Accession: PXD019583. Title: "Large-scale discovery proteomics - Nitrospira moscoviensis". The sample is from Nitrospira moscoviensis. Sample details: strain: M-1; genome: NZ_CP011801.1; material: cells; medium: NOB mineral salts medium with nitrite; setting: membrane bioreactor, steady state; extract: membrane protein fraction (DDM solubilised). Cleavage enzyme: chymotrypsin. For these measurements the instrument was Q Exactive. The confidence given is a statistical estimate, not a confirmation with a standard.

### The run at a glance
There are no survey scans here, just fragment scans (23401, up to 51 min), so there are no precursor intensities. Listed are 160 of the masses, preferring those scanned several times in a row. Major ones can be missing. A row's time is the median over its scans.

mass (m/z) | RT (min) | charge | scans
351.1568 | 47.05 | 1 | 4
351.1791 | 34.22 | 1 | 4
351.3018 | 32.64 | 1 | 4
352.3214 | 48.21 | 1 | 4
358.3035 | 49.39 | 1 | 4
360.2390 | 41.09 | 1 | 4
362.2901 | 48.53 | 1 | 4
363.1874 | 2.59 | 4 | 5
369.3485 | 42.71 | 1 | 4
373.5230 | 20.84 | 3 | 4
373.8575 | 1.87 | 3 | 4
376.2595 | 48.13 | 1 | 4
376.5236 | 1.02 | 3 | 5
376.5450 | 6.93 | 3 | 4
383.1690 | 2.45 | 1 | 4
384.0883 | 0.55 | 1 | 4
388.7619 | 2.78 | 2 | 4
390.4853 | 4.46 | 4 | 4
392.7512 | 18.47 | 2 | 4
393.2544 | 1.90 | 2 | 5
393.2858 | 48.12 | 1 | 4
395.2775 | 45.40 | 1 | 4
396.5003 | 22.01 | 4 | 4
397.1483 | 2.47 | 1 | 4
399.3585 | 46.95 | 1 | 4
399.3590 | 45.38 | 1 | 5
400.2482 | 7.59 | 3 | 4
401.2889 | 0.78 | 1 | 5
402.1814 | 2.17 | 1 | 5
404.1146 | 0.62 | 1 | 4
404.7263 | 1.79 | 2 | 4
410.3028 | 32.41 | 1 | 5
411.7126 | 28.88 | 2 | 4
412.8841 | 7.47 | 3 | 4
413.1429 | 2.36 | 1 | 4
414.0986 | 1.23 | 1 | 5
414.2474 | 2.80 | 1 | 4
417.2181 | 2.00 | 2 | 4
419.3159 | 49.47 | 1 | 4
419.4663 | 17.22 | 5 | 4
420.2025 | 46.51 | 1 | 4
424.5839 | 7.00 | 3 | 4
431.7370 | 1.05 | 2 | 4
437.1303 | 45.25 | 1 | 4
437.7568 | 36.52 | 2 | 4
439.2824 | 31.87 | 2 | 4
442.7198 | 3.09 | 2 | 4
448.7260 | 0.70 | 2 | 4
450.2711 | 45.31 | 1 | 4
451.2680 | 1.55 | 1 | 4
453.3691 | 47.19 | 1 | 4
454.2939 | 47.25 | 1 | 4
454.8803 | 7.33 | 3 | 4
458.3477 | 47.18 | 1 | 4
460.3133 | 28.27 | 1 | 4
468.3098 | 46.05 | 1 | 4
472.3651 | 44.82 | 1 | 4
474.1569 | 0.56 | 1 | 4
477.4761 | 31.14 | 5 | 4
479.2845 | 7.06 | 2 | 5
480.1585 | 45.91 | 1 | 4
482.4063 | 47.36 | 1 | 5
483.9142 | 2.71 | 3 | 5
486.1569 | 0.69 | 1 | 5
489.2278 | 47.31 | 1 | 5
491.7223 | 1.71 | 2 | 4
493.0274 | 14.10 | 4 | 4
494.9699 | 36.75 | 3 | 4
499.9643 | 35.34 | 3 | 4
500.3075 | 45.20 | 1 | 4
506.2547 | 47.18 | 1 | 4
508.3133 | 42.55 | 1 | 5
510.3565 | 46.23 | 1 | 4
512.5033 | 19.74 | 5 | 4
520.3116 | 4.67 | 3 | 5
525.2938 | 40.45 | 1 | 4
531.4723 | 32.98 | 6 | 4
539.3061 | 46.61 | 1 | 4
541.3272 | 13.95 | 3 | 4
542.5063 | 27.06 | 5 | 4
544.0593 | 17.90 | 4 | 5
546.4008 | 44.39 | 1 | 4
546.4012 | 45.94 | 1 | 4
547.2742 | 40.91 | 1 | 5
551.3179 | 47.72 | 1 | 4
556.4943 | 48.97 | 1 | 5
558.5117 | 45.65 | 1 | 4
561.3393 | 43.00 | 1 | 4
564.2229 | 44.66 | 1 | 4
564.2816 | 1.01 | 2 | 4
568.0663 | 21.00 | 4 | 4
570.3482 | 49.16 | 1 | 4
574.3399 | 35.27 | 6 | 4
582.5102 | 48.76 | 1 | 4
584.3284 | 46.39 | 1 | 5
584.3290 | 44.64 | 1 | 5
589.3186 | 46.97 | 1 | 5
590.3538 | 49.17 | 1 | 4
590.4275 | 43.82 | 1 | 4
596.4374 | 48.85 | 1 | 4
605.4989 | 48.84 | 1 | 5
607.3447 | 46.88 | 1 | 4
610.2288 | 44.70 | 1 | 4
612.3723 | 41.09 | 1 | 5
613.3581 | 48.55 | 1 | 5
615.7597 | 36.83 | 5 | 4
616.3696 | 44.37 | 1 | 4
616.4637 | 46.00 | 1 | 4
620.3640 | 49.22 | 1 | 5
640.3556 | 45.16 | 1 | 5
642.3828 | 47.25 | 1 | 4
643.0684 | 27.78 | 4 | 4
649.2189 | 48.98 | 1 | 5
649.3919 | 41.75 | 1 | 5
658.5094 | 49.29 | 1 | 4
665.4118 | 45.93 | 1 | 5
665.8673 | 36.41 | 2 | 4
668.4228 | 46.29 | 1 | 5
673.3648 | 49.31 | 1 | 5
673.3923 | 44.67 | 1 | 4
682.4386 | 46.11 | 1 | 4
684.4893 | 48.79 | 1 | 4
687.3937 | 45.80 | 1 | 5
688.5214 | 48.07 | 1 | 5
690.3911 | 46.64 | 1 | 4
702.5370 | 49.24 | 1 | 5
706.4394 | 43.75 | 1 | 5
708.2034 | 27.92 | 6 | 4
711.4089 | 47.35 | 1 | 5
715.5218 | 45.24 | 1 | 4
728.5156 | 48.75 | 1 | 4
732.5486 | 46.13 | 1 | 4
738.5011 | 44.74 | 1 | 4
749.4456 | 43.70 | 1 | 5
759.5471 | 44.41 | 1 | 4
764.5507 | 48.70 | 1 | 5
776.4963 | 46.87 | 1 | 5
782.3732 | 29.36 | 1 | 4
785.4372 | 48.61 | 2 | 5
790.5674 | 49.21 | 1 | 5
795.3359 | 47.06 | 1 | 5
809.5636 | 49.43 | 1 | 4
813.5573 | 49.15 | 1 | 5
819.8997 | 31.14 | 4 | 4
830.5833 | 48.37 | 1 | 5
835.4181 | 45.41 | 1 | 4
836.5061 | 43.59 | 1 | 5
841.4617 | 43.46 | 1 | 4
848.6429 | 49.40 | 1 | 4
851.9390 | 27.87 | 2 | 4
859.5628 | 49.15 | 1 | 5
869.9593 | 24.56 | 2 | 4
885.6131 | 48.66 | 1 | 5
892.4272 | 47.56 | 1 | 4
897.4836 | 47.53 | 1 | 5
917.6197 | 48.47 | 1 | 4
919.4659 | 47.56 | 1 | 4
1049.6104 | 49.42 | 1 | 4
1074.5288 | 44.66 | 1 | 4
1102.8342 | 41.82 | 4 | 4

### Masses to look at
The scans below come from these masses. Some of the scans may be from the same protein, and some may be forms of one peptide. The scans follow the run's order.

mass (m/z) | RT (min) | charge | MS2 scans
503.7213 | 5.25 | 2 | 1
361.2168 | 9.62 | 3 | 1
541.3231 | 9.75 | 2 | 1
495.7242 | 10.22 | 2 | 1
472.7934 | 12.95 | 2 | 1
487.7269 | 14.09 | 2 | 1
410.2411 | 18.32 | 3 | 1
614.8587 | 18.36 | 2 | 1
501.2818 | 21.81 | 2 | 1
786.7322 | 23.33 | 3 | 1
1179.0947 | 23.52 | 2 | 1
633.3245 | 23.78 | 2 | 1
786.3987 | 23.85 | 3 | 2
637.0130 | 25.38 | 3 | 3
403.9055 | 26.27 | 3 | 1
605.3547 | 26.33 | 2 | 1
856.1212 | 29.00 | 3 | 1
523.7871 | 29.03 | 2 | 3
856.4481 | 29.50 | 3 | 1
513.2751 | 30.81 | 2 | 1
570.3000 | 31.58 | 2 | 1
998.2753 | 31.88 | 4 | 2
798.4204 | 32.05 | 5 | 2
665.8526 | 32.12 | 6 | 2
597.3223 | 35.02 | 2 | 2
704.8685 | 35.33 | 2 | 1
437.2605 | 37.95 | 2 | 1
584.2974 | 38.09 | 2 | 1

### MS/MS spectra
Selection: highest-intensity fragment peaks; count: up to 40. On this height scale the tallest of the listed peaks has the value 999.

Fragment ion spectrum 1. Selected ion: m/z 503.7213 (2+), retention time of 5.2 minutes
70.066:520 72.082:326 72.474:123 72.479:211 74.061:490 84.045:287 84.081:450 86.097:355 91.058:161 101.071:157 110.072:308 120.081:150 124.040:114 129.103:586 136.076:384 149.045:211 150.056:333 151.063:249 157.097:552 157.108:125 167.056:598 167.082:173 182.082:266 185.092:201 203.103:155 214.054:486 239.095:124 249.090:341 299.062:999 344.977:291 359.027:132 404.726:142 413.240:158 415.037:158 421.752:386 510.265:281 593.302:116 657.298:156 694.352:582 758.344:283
Best hit: TM[+15.9949]TM[+15.9949]TRAY - near certain
Assigned peaks:
182.08  y1
510.27  y4
657.30  y5
758.34  y6
249.09  b2
593.30  y5-64
694.35  y6-64
185.09  b2-64
74.06  a1
136.08  Y immonium

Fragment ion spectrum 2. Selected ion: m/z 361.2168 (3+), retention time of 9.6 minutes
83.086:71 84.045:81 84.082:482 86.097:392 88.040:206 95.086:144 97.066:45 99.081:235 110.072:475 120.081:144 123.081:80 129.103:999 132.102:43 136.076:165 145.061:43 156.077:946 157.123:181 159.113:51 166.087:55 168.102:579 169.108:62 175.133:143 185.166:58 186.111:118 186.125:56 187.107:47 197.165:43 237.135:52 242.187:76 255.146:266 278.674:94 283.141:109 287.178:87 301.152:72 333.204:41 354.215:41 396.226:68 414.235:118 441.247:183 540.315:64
Best hit: DGKLKVSVVH - near certain
Assigned peaks:
156.08  y1
255.15  y2
354.22  y3
441.25  y4
540.32  y5
301.15  b3
414.24  b4
237.14  y2-18
283.14  b3-18
396.23  b4-18
88.04  a1
145.06  a2
159.11  int VS-28
186.13  int GK
187.11  int VS
242.19  int KL
84.08  K-17 immonium
86.10  L/I immonium
110.07  H immonium

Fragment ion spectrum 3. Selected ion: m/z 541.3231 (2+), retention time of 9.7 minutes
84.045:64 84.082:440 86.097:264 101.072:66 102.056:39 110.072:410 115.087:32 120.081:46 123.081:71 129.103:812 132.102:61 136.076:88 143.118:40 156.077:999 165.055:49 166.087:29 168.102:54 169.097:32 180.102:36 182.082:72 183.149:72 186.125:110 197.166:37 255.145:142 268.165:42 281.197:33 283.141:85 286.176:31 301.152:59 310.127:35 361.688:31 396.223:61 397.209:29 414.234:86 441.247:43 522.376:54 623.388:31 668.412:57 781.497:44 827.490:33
Same neutral mass as scan 2, at another charge and at about the same time. Recurring here: scan 2's b3, b4, y1, y2 and y4.
Best hit: DGKLKVSVVH - near certain
Assigned peaks:
156.08  y1
255.15  y2
441.25  y4
668.41  y6
781.50  y7
301.15  b3
414.23  b4
827.49  b8
283.14  b3-18
396.22  b4-18
397.21  b4-17
623.39  b6-18
186.13  int GK
268.17  int VSV-18
286.18  int VSV
84.08  K-17 immonium
86.10  L/I immonium
110.07  H immonium

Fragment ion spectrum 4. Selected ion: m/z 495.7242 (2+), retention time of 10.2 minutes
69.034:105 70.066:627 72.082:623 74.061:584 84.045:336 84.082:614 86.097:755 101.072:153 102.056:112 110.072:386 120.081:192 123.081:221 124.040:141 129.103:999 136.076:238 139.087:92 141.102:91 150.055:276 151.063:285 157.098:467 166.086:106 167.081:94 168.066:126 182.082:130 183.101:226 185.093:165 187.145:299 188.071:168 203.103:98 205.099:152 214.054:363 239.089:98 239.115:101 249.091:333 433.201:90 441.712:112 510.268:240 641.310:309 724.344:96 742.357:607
Against scan 1, this peptide measures about 15.99 Da lighter. The peaks in common include that scan's b2, y1 and y4. Shifted by that mass: that scan's y5 to 641.31, y6 to 742.36.
Best hit: TM[+15.9949]TMTRAY - near certain
Assigned peaks:
182.08  y1
510.27  y4
641.31  y5
742.36  y6
249.09  b2
724.34  y6-18
185.09  b2-64
74.06  a1
136.08  Y immonium

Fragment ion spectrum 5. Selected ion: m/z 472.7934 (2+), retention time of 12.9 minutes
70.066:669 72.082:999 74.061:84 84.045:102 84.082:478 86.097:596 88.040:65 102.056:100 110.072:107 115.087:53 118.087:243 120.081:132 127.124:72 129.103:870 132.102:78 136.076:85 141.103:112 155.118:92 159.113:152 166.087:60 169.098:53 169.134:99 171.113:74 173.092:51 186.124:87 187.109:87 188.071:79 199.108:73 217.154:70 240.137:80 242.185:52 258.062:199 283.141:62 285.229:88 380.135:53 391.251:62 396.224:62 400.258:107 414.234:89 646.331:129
Best hit: DGKLKVSVV - toss-up
Assigned peaks:
118.09  y1
217.15  y2
414.23  b4
283.14  b3-18
396.22  b4-18
199.11  b4-17^2
88.04  a1
72.08  V immonium
84.08  K-17 immonium
86.10  L/I immonium

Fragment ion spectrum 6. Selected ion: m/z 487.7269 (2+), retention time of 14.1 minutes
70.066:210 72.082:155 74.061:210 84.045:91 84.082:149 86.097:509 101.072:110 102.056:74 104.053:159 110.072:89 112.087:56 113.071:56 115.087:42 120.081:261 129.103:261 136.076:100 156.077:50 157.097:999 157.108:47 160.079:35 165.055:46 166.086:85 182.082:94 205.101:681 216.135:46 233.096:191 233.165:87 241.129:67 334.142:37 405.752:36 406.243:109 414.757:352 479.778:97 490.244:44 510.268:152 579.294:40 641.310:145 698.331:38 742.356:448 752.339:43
Compared with scan 4, this peptide measures about 15.99 Da lighter. Shared peaks include that scan's y1, y4, y5 and y6. Moved by the same mass: scan 4's b2 to 233.10.
Best hit: TMTMTRAY - near certain
Assigned peaks:
182.08  y1
510.27  y4
641.31  y5
742.36  y6
233.10  b2
334.14  b3
74.06  a1
205.10  a2
490.24  int TMTR
104.05  M immonium
112.09  R-17 immonium
136.08  Y immonium

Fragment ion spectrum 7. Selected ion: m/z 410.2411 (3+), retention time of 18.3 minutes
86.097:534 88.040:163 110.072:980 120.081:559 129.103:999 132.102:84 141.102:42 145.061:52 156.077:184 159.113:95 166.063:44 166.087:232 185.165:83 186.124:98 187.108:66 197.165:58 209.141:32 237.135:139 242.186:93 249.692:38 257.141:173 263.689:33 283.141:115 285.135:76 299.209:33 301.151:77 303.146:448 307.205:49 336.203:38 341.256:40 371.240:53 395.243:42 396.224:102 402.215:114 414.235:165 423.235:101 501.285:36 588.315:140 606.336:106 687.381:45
Compared with scan 3, the neutral mass is about 147.07 Da heavier. The peaks in common include that scan's b3 and b4. Moved by the same mass: that scan's y1 to 303.15 (y2 here), y2 to 402.22 (y3 here), y4 to 588.32 (y5 here).
Best hit: DGKLKVSVVHF - near certain
Assigned peaks:
166.09  y1
303.15  y2
402.22  y3
501.29  y4
588.32  y5
687.38  y6
301.15  b3
414.24  b4
285.14  y2-18
283.14  b3-18
396.22  b4-18
88.04  a1
145.06  a2
159.11  int VS-28
186.12  int GK
187.11  int VS
209.14  int VH-28
237.14  int VH
242.19  int KL
299.21  int GKL
336.20  int VVH
341.26  int LKV
423.24  int SVVH
86.10  L/I immonium
110.07  H immonium
120.08  F immonium

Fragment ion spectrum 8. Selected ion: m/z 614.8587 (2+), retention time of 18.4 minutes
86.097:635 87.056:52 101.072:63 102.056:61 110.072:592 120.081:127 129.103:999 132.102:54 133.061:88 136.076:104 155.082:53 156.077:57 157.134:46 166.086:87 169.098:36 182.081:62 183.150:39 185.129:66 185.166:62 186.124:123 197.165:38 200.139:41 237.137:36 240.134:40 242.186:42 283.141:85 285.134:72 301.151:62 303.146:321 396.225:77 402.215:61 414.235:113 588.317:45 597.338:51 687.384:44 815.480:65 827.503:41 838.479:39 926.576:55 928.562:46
Same neutral mass as scan 7, at another charge and at about the same time. Recurring here: scan 7's b3, b4, y1, y2, y3, y5 and y6.
Best hit: DGKLKVSVVHF - near certain
Assigned peaks:
166.09  y1
303.15  y2
402.22  y3
588.32  y5
687.38  y6
815.48  y7
928.56  y8
301.15  b3
414.24  b4
827.50  b8
926.58  b9
285.13  y2-18
283.14  b3-18
396.23  b4-18
186.12  int GK
237.14  int VH
242.19  int KL
86.10  L/I immonium
110.07  H immonium
120.08  F immonium

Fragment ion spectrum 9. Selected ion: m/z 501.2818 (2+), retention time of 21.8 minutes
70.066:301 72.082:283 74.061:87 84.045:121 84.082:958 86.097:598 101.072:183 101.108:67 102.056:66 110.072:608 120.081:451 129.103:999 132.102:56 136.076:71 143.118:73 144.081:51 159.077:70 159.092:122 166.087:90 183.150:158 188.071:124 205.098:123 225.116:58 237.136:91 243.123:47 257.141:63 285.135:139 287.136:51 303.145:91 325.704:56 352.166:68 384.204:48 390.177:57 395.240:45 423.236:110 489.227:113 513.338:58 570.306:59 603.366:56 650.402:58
Best hit: KVSVVHFW - very likely
Assigned peaks:
205.10  y1
352.17  y2
489.23  y3
513.34  b5
650.40  b6
325.70  b6^2
101.11  a1
384.20  int VHF
423.24  int SVVH
72.08  V immonium
84.08  K-17 immonium
110.07  H immonium
120.08  F immonium
159.09  W immonium

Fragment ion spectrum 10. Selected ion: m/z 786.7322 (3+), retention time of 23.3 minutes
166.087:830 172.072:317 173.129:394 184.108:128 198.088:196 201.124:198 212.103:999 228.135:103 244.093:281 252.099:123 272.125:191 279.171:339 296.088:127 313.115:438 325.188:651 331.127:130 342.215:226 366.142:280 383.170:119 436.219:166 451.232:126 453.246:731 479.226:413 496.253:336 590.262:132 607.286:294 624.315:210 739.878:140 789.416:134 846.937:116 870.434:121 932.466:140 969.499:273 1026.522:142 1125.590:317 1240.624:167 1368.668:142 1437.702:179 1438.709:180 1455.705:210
Best hit: GNPNLQPEKNKSADVGVDQSLF as its M+1 isotope - very likely
Assigned peaks:
166.09  y1
279.17  y2
172.07  b2
383.17  b4
496.25  b5
624.32  b6
932.47  b18^2
252.10  b3-17
366.14  b4-17
479.23  b5-17
607.29  b6-17
272.13  int DVG
313.12  int DQS-18
325.19  int PNL
331.13  int DQS
453.25  int PNLQ

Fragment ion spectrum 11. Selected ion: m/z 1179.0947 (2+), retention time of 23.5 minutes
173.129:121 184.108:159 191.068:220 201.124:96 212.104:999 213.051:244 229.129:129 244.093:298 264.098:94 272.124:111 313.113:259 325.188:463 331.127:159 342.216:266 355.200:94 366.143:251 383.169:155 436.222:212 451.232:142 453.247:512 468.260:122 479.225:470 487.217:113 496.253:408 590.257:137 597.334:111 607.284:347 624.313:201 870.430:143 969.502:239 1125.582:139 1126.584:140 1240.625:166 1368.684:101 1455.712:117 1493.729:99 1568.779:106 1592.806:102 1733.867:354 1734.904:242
Best hit: GNPNLQPEKNKSADVGVDQSLF - toss-up
Assigned peaks:
1733.87  y16
383.17  b4
496.25  b5
624.31  b6
1493.73  b14
1592.81  b15
366.14  b4-17
479.23  b5-17
607.28  b6-17
468.26  a5
272.12  int DVG
313.11  int DQS-18
325.19  int PNL
331.13  int DQS
355.20  int PEK
453.25  int PNLQ
597.33  int PEKNK

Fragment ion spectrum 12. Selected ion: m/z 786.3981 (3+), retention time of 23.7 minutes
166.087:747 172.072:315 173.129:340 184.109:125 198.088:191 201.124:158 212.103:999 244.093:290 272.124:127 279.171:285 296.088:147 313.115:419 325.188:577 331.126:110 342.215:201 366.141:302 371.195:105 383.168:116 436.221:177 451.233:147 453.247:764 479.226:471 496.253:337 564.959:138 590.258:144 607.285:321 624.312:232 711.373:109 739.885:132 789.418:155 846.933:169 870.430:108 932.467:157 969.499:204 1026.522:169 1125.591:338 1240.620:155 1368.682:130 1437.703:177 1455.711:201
Best hit: GNPNLQPEKNKSADVGVDQSLF - very likely
Assigned peaks:
166.09  y1
279.17  y2
172.07  b2
383.17  b4
496.25  b5
624.31  b6
932.47  b18^2
366.14  b4-17
479.23  b5-17
607.29  b6-17
272.12  int DVG
313.12  int DQS-18
325.19  int PNL
331.13  int DQS
371.20  int DVGV
453.25  int PNLQ

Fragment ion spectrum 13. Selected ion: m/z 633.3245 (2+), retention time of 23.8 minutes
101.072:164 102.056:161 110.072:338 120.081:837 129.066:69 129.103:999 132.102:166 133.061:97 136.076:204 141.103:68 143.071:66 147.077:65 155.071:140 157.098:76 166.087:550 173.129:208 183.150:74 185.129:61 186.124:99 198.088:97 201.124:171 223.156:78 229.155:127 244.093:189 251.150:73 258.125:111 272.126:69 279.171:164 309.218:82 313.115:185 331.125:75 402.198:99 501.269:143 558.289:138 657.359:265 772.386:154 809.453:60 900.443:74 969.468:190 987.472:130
Best hit: KSADVGVDQSLF - near certain
Assigned peaks:
166.09  y1
279.17  y2
402.20  b4
501.27  b5
558.29  b6
657.36  b7
772.39  b8
900.44  b9
987.47  b10
969.47  b10-18
272.13  int DVG
313.12  int DQS-18
331.13  int DQS
101.07  Q immonium
120.08  F immonium

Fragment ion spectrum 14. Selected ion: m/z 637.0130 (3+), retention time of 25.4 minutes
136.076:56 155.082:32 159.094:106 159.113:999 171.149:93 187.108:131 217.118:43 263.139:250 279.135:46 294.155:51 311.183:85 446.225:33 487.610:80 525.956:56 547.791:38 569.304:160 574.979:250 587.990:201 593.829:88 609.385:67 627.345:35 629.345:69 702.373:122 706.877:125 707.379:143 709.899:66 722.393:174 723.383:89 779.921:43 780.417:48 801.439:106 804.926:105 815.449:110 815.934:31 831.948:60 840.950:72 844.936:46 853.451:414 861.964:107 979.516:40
Best hit: SVPGRPENTRLPRWPF - very likely
Assigned peaks:
263.14  y2
702.37  y5
593.83  y9^2
706.88  y11^2
861.96  y14^2
574.98  y14^3
187.11  b2
723.38  b7
547.79  b10^2
804.93  y13-17^2
853.45  y14-17^2
722.39  b13-17^2
159.11  a2
155.08  int PG
311.18  int PGR
159.09  W immonium
707.38  y11^2 isotope

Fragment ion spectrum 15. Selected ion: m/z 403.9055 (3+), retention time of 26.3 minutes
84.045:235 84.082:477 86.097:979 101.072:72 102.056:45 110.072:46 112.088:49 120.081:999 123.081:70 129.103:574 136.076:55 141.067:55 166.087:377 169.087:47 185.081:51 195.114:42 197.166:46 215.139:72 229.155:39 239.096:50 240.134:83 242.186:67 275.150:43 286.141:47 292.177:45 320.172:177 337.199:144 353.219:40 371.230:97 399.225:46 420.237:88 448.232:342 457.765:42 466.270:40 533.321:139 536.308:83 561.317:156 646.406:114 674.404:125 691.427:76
Best hit: RYQIIKELF - near certain
Assigned peaks:
166.09  y1
536.31  y4
320.17  b2
448.23  b3
561.32  b4
674.40  b5
466.27  b7^2
292.18  a2
420.24  a3
533.32  a4
646.41  a5
242.19  int IK
353.22  int IKE-18
371.23  int IKE
84.05  E-18 immonium
84.08  K-17 immonium
86.10  L/I immonium
101.07  Q immonium
102.06  E immonium
112.09  R-17 immonium
120.08  F immonium
136.08  Y immonium

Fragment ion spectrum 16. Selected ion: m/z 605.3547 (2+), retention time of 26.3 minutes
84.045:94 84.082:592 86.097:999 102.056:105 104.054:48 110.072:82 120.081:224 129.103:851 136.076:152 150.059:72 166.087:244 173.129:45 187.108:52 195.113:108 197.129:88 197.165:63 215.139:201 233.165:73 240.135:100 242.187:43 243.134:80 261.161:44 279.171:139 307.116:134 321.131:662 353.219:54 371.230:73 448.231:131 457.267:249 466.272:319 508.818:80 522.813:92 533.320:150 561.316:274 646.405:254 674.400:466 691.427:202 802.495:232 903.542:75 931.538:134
Same neutral mass as scan 15, in a different charge state and at about the same time. Shared peaks include scan 15's b3, b4, b5, b7^2 and y1.
Best hit: RYQIIKELF - near certain
Assigned peaks:
166.09  y1
279.17  y2
448.23  b3
561.32  b4
674.40  b5
802.50  b6
931.54  b7
466.27  b7^2
522.81  b8^2
261.16  y2-18
457.27  b7-18^2
533.32  a4
646.41  a5
903.54  a7
215.14  int EL-28
242.19  int IK
243.13  int EL
353.22  int IKE-18
371.23  int IKE
84.05  E-18 immonium
84.08  K-17 immonium
86.10  L/I immonium
102.06  E immonium
120.08  F immonium
136.08  Y immonium

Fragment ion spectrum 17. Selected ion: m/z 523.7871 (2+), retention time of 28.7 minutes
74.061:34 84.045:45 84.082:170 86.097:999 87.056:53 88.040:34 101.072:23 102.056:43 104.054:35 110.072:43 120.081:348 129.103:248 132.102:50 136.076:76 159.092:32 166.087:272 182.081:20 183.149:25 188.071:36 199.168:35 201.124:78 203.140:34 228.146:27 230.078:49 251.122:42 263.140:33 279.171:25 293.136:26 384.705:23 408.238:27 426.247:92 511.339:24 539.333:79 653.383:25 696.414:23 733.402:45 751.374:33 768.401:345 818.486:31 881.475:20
Best hit: RAPTLNDLF - near certain
Assigned peaks:
166.09  y1
279.17  y2
228.15  b2
426.25  b4
539.33  b5
768.40  b7
384.71  b7^2
408.24  b4-18
751.37  b7-17
511.34  a5
230.08  int ND
74.06  T immonium
86.10  L/I immonium
87.06  N immonium
88.04  D immonium
120.08  F immonium

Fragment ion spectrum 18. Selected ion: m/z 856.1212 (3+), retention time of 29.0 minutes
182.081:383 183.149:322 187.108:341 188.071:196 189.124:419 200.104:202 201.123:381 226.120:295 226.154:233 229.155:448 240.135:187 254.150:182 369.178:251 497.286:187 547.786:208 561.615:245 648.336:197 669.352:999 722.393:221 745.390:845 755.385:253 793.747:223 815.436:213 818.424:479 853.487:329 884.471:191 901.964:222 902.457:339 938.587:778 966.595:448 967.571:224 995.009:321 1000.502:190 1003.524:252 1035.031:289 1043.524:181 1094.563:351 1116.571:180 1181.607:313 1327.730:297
Best hit: SVPGRPENTRLPRWPFDQATAGL as its M+1 isotope - toss-up
Assigned peaks:
189.12  y2
1035.03  y18^2
793.75  y21^3
187.11  b2
497.29  b5
1094.56  b10
547.79  b10^2
1003.52  b17^2
1181.61  y21-17^2
722.39  b13-17^2
815.44  b14-17^2
995.01  b17-17^2
254.15  int VPG

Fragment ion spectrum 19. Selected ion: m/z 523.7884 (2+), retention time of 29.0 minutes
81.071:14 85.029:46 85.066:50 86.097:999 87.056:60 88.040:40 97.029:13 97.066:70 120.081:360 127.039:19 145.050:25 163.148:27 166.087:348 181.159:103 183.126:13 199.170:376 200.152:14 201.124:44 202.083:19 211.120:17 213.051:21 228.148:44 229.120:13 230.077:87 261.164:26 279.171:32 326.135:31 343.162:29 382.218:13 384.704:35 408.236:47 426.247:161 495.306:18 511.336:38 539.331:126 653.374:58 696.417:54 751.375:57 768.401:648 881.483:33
Same precursor as scan 17 and at about the same time. Shared peaks include scan 17's b2, b4, b5, b7, b7^2, y1 and y2.
Best hit: RAPTLNDLF - near certain
Assigned peaks:
166.09  y1
279.17  y2
228.15  b2
426.25  b4
539.33  b5
653.37  b6
768.40  b7
384.70  b7^2
881.48  b8
211.12  b2-17
408.24  b4-18
261.16  b5-18^2
751.38  b7-17
200.15  a2
511.34  a5
201.12  int DL-28
202.08  int ND-28
229.12  int DL
230.08  int ND
343.16  int LND
86.10  L/I immonium
87.06  N immonium
88.04  D immonium
120.08  F immonium

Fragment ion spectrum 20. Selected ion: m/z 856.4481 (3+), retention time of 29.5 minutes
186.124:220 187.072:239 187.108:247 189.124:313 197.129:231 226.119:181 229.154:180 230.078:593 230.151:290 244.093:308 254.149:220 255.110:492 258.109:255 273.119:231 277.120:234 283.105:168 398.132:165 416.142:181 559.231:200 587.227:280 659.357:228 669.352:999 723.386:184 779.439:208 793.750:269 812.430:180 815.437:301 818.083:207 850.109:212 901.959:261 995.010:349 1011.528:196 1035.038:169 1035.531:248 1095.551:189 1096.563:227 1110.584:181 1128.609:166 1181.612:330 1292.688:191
Best hit: SVPGRPEN[+0.9840]TRLPRWPFDQATAGL as its M+1 isotope - long shot / SVPGRPENTRLPRWPFDQ[+0.9840]ATAGL as its M+1 isotope - long shot
Assigned peaks, taking the likeliest candidate:
189.12  y2
1035.53  y18^2
187.11  b2
723.39  b7
1095.55  b10
1181.61  y21-18^2
815.44  b14-18^2
995.01  b17-18^2
850.11  parent-18^3
254.15  int VPG
1096.56  b10 isotope

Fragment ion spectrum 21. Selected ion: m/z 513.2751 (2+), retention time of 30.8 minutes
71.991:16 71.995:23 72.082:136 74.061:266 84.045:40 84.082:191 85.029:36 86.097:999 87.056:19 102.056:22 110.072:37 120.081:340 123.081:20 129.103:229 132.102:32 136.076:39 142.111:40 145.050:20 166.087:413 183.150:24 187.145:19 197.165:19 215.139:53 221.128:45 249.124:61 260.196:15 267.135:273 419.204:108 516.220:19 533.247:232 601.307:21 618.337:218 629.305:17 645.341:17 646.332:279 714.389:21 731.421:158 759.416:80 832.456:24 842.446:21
Best hit: RFDNLITF - near certain
Assigned peaks:
166.09  y1
267.14  y2
419.20  b3
533.25  b4
646.33  b5
759.42  b6
249.12  y2-18
516.22  b4-17
629.31  b5-17
842.45  b7-18
618.34  a5
731.42  a6
187.15  int IT-28
215.14  int IT
74.06  T immonium
86.10  L/I immonium
87.06  N immonium
120.08  F immonium

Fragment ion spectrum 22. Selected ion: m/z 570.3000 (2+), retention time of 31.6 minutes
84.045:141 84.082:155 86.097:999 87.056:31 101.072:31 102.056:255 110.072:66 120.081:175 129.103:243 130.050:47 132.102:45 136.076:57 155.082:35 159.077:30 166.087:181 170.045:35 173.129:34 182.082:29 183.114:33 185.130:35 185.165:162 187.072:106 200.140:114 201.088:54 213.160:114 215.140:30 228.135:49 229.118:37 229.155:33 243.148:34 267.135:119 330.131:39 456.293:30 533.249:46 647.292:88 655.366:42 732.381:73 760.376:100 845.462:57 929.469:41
Against scan 21, the neutral mass is about 114.05 Da heavier. The peaks in common include scan 21's y1 and y2. Shifted by that mass: that scan's b3 to 533.25 (b4 here), b4 to 647.29 (b5 here), b5 to 760.38 (b6 here).
Best hit: NRFDNLITF - likely
Assigned peaks:
166.09  y1
267.14  y2
533.25  b4
647.29  b5
760.38  b6
87.06  a1
732.38  a6
200.14  int NL-28
215.14  int IT
228.14  int NL
86.10  L/I immonium
120.08  F immonium

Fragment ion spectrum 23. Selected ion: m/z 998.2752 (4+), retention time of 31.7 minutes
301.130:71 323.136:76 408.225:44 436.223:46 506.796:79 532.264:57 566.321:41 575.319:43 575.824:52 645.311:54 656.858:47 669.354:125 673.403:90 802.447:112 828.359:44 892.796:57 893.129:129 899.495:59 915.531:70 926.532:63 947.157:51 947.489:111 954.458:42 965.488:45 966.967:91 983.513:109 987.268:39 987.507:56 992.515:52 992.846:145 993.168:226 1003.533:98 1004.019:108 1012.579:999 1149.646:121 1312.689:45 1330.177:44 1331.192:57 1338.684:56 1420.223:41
Best hit: SVPGRPENTRLPRWPFDQATAGLEYHPIETARVNL as its M+2 isotope - toss-up
Assigned peaks:
673.40  y6
802.45  y7
915.53  y8
1012.58  y9
506.80  y9^2
1149.65  y10
575.32  y10^2
1312.69  y11
656.86  y11^2
1003.53  b17^2
669.35  b17^3
1338.68  b24^2
892.80  b24^3
1420.22  b25^2
947.16  b25^3
992.85  b26^3
566.32  y10-18^2
983.51  y18-17^2
1330.18  b24-17^2
301.13  int YH
575.82  y10^2 isotope
893.13  b24^3 isotope
947.49  b25^3 isotope

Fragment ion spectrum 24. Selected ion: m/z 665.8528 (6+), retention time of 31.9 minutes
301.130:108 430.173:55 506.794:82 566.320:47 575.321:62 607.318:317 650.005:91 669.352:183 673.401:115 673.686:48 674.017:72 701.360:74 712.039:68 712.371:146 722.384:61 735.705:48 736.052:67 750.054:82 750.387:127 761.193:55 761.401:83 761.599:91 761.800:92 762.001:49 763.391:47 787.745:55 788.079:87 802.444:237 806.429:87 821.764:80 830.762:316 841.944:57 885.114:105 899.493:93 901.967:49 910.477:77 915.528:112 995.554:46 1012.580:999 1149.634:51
Best hit: SVPGRPENTRLPRWPFDQATAGLEYHPIETARVNL as its M+2 isotope - very likely
Assigned peaks:
673.40  y6
802.44  y7
915.53  y8
1012.58  y9
506.79  y9^2
1149.63  y10
575.32  y10^2
806.43  y14^2
841.94  y15^2
669.35  b17^3
712.04  b18^3
995.55  y9-17
566.32  y10-18^2
712.37  y12-18^2
301.13  int YH
430.17  int EYH

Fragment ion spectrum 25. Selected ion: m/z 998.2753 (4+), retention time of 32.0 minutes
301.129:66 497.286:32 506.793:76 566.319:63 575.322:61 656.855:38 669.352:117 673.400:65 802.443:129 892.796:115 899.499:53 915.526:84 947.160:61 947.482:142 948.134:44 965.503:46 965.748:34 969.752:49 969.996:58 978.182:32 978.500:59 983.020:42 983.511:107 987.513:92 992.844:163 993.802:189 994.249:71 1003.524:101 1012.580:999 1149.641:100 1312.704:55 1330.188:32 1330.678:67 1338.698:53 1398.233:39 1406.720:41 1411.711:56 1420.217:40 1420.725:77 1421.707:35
Best hit: SVPGRPENTRLPRWPFDQATAGLEYHPIETARVNL as its M+2 isotope - very likely
Assigned peaks:
673.40  y6
802.44  y7
915.53  y8
1012.58  y9
506.79  y9^2
1149.64  y10
575.32  y10^2
1312.70  y11
656.86  y11^2
965.50  y25^3
497.29  b5
1003.52  b17^2
669.35  b17^3
1338.70  b24^2
892.80  b24^3
1420.22  b25^2
947.16  b25^3
992.84  b26^3
566.32  y10-18^2
983.02  y18-18^2
983.51  y18-17^2
1330.19  b24-17^2
1411.71  b25-17^2
301.13  int YH
1420.73  b25^2 isotope

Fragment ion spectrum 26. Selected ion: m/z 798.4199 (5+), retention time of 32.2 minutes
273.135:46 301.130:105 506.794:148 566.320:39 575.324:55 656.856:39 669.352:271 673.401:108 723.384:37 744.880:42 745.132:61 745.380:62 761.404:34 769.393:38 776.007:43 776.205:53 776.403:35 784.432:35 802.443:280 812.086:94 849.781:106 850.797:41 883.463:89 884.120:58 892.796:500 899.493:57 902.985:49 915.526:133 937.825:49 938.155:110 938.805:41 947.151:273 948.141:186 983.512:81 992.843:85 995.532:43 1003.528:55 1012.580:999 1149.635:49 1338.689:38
Best hit: SVPGRPENTRLPRWPFDQATAGLEYHPIETARVNL - very likely
Assigned peaks:
673.40  y6
802.44  y7
915.53  y8
1012.58  y9
506.79  y9^2
1149.64  y10
575.32  y10^2
656.86  y11^2
723.38  b7
1003.53  b17^2
669.35  b17^3
769.39  b20^3
812.09  b22^3
849.78  b23^3
1338.69  b24^2
892.80  b24^3
947.15  b25^3
992.84  b26^3
784.43  y7-18
566.32  y10-18^2
883.46  y16-18^2
983.51  y18-17^2
273.14  int YH-28
301.13  int YH

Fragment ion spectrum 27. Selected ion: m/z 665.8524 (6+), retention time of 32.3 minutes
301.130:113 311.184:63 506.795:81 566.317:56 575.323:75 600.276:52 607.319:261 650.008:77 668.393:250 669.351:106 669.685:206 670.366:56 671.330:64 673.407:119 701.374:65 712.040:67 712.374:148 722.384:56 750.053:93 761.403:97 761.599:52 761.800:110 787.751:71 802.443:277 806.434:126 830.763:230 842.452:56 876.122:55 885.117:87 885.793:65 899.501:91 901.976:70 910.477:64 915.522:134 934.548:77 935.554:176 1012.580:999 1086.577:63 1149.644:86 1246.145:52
Best hit: SVPGRPENTRLPRWPFDQATAGLEYHPIETARVNL as its M+2 isotope - toss-up
Assigned peaks:
673.41  y6
802.44  y7
915.52  y8
1012.58  y9
506.80  y9^2
1149.64  y10
575.32  y10^2
806.43  y14^2
669.35  b17^3
712.04  b18^3
566.32  y10-18^2
712.37  y12-18^2
301.13  int YH
311.18  int PGR
669.69  b17^3 isotope

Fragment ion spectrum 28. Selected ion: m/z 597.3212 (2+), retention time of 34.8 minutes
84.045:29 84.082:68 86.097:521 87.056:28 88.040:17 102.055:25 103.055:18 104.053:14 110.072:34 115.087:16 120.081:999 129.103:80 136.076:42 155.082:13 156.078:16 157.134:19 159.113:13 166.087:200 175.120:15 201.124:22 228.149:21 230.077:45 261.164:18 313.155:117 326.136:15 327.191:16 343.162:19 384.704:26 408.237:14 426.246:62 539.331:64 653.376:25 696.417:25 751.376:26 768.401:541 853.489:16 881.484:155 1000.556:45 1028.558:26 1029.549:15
Against scan 19, this peptide measures about 147.07 Da heavier. Shared peaks include that scan's b2, b4, b5, b6, b7, b7^2, b8 and y1.
Best hit: RAPTLNDLFF - near certain
Assigned peaks:
166.09  y1
313.16  y2
228.15  b2
426.25  b4
539.33  b5
653.38  b6
327.19  b6^2
768.40  b7
384.70  b7^2
881.48  b8
1028.56  b9
408.24  b4-18
261.16  b5-18^2
751.38  b7-17
853.49  a8
1000.56  a9
230.08  int ND
343.16  int LND
86.10  L/I immonium
87.06  N immonium
88.04  D immonium
120.08  F immonium

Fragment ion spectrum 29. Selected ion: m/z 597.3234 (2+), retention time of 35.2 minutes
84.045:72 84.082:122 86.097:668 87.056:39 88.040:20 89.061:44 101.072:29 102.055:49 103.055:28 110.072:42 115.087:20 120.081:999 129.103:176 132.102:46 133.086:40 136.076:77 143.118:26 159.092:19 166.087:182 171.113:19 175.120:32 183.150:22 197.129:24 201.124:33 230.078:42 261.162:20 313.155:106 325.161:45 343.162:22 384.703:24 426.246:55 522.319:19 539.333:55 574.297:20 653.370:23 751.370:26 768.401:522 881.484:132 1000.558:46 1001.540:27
Same precursor as scan 28 and at about the same time. Shared peaks include scan 28's b4, b5, b6, b7, b7^2, b8, y1 and y2.
Best hit: RAPTLNDLFF - near certain
Assigned peaks:
166.09  y1
313.16  y2
426.25  b4
539.33  b5
653.37  b6
768.40  b7
384.70  b7^2
881.48  b8
261.16  b5-18^2
751.37  b7-17
230.08  int ND
343.16  int LND
86.10  L/I immonium
87.06  N immonium
88.04  D immonium
120.08  F immonium

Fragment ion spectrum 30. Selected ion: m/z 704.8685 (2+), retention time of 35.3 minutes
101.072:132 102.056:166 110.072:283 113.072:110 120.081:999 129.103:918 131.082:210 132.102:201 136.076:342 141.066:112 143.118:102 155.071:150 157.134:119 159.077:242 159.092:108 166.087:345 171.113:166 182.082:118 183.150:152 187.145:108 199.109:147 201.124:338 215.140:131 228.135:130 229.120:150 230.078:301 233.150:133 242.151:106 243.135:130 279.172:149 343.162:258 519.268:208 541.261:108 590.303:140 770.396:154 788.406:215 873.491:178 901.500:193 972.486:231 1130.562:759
Relative to scan 19, this peptide measures about 362.16 Da heavier. The peaks in common include that scan's y1 and y2. Shifted by that mass: scan 19's b2 to 590.30 (b6 here), b4 to 788.41 (b8 here), b5 to 901.50 (b9 here), b7 to 1130.56 (b11 here).
Best hit: GTGFRAPTLNDLF - near certain
Assigned peaks:
166.09  y1
279.17  y2
159.08  b2
519.27  b5
590.30  b6
788.41  b8
901.50  b9
1130.56  b11
141.07  b2-18
770.40  b8-18
131.08  a2
873.49  a9
171.11  int PT-28
187.15  int TL-28
199.11  int PT
201.12  int DL-28
215.14  int TL
228.14  int LN
229.12  int DL
230.08  int ND
343.16  int LND
541.26  int PTLND
120.08  F immonium

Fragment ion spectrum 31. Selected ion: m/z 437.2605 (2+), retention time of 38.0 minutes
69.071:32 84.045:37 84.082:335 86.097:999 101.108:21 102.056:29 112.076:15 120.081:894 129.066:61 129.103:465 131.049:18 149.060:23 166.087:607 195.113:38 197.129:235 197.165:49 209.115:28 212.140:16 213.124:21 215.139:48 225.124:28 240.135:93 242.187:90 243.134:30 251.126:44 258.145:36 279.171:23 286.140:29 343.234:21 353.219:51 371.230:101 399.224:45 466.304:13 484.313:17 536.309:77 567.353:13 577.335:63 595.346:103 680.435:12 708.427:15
Against scan 15, this peptide measures about 336.19 Da lighter. The peaks in common include scan 15's y1 and y4. Shifted by that mass: scan 15's b4 to 225.12 (b2 here).
Best hit: [-17.0265]-QIIKELF - near certain
Assigned peaks:
166.09  y1
279.17  y2
536.31  y4
225.12  b2
466.30  b4
595.35  b5
708.43  b6
577.34  b5-18
84.05  a1
197.13  a2
567.35  a5
680.44  a6
215.14  int EL-28
240.14  int KE-18
242.19  int IK
243.13  int EL
258.15  int KE
353.22  int IKE-18
371.23  int IKE
484.31  int IIKE
84.08  K-17 immonium
86.10  L/I immonium
101.11  K immonium
102.06  E immonium
120.08  F immonium

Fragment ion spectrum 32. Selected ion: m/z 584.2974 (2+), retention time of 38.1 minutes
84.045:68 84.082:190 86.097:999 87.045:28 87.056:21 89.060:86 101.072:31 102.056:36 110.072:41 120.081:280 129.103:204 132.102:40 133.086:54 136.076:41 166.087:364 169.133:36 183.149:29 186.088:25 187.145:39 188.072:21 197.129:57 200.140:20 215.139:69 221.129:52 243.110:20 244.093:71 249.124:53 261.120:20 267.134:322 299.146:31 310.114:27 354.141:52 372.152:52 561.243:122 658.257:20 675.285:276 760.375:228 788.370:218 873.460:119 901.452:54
Relative to scan 21, this peptide measures about 142.04 Da heavier. Shared peaks include that scan's y1 and y2. Moved by the same mass: scan 21's b3 to 561.24 (b4 here), b4 to 675.29 (b5 here), b5 to 788.37 (b6 here), b6 to 901.45 (b7 here).
Best hit: [+27.9949]-NRFDNLITF - very likely
Assigned peaks:
166.09  y1
267.13  y2
299.15  b2
561.24  b4
675.29  b5
788.37  b6
901.45  b7
249.12  y2-18
658.26  b5-17
760.38  a6
873.46  a7
187.15  int IT-28
197.13  int IT-18
215.14  int IT
86.10  L/I immonium
87.06  N immonium
120.08  F immonium

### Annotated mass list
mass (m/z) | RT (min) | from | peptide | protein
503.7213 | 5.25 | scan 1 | TM[+15.9949]TM[+15.9949]TRAY | Putative Vitamin B12 transporter BtuB (A0A0K2GBC1)
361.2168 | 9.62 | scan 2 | DGKLKVSVVH | Putative Vitamin B12 transporter BtuB (A0A0K2GBC1)
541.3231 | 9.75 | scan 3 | DGKLKVSVVH | Putative Vitamin B12 transporter BtuB (A0A0K2GBC1)
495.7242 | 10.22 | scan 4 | TM[+15.9949]TMTRAY | Putative Vitamin B12 transporter BtuB (A0A0K2GBC1)
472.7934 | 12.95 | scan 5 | DGKLKVSVV (only a guess) | Putative Vitamin B12 transporter BtuB (A0A0K2GBC1), if the peptide is right
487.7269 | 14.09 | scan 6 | TMTMTRAY | Putative Vitamin B12 transporter BtuB (A0A0K2GBC1)
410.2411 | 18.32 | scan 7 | DGKLKVSVVHF | Putative Vitamin B12 transporter BtuB (A0A0K2GBC1)
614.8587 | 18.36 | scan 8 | DGKLKVSVVHF | Putative Vitamin B12 transporter BtuB (A0A0K2GBC1)
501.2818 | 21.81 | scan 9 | KVSVVHFW | Putative Vitamin B12 transporter BtuB (A0A0K2GBC1)
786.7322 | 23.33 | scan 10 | GNPNLQPEKNKSADVGVDQSLF as its M+1 isotope | Putative Vitamin B12 transporter BtuB (A0A0K2GBC1)
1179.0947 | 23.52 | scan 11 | GNPNLQPEKNKSADVGVDQSLF (uncertain) | Putative Vitamin B12 transporter BtuB (A0A0K2GBC1), if the peptide is right
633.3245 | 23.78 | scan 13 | KSADVGVDQSLF | Putative Vitamin B12 transporter BtuB (A0A0K2GBC1)
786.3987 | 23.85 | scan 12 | GNPNLQPEKNKSADVGVDQSLF | Putative Vitamin B12 transporter BtuB (A0A0K2GBC1)
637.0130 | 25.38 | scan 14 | SVPGRPENTRLPRWPF | Putative Vitamin B12 transporter BtuB (A0A0K2GBC1)
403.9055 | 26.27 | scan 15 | RYQIIKELF | Putative Vitamin B12 transporter BtuB (A0A0K2GBC1)
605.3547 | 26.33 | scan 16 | RYQIIKELF | Putative Vitamin B12 transporter BtuB (A0A0K2GBC1)
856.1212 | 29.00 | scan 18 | SVPGRPENTRLPRWPFDQATAGL as its M+1 isotope (uncertain) | Putative Vitamin B12 transporter BtuB (A0A0K2GBC1), if the peptide is right
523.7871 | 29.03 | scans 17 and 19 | RAPTLNDLF | Putative Vitamin B12 transporter BtuB (A0A0K2GBC1)
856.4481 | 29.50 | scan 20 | SVPGRPEN[+0.9840]TRLPRWPFDQATAGL as its M+1 isotope (only a guess) | Putative Vitamin B12 transporter BtuB (A0A0K2GBC1), if the peptide is right
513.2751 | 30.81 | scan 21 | RFDNLITF | Putative Vitamin B12 transporter BtuB (A0A0K2GBC1)
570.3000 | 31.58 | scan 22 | NRFDNLITF (uncertain) | Putative Vitamin B12 transporter BtuB (A0A0K2GBC1), if the peptide is right
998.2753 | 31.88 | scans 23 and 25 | SVPGRPENTRLPRWPFDQATAGLEYHPIETARVNL as its M+2 isotope | Putative Vitamin B12 transporter BtuB (A0A0K2GBC1)
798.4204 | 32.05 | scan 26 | SVPGRPENTRLPRWPFDQATAGLEYHPIETARVNL | Putative Vitamin B12 transporter BtuB (A0A0K2GBC1)
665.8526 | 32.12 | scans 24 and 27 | SVPGRPENTRLPRWPFDQATAGLEYHPIETARVNL as its M+2 isotope | Putative Vitamin B12 transporter BtuB (A0A0K2GBC1)
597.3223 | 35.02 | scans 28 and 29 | RAPTLNDLFF | Putative Vitamin B12 transporter BtuB (A0A0K2GBC1)
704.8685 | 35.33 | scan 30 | GTGFRAPTLNDLF | Putative Vitamin B12 transporter BtuB (A0A0K2GBC1)
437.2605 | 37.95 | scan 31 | [-17.0265]-QIIKELF | Putative Vitamin B12 transporter BtuB (A0A0K2GBC1)
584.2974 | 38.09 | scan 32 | [+27.9949]-NRFDNLITF | Putative Vitamin B12 transporter BtuB (A0A0K2GBC1)

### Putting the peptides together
- Scans 1, 2, 3, 4, 6, 7, 8, 9, 10, 12, 13, 14, 15, 16, 17, 19, 21, 24, 25, 26, 28, 29, 30, 31 and 32: 15 peptides of Putative Vitamin B12 transporter BtuB (NITMOv2_1830, A0A0K2GBC1). These scans cover residues 453-466, 470-512, 545-553 and 559-601 of its 674 residues. Scans 5, 11, 18, 20, 22, 23 and 27 may belong here too.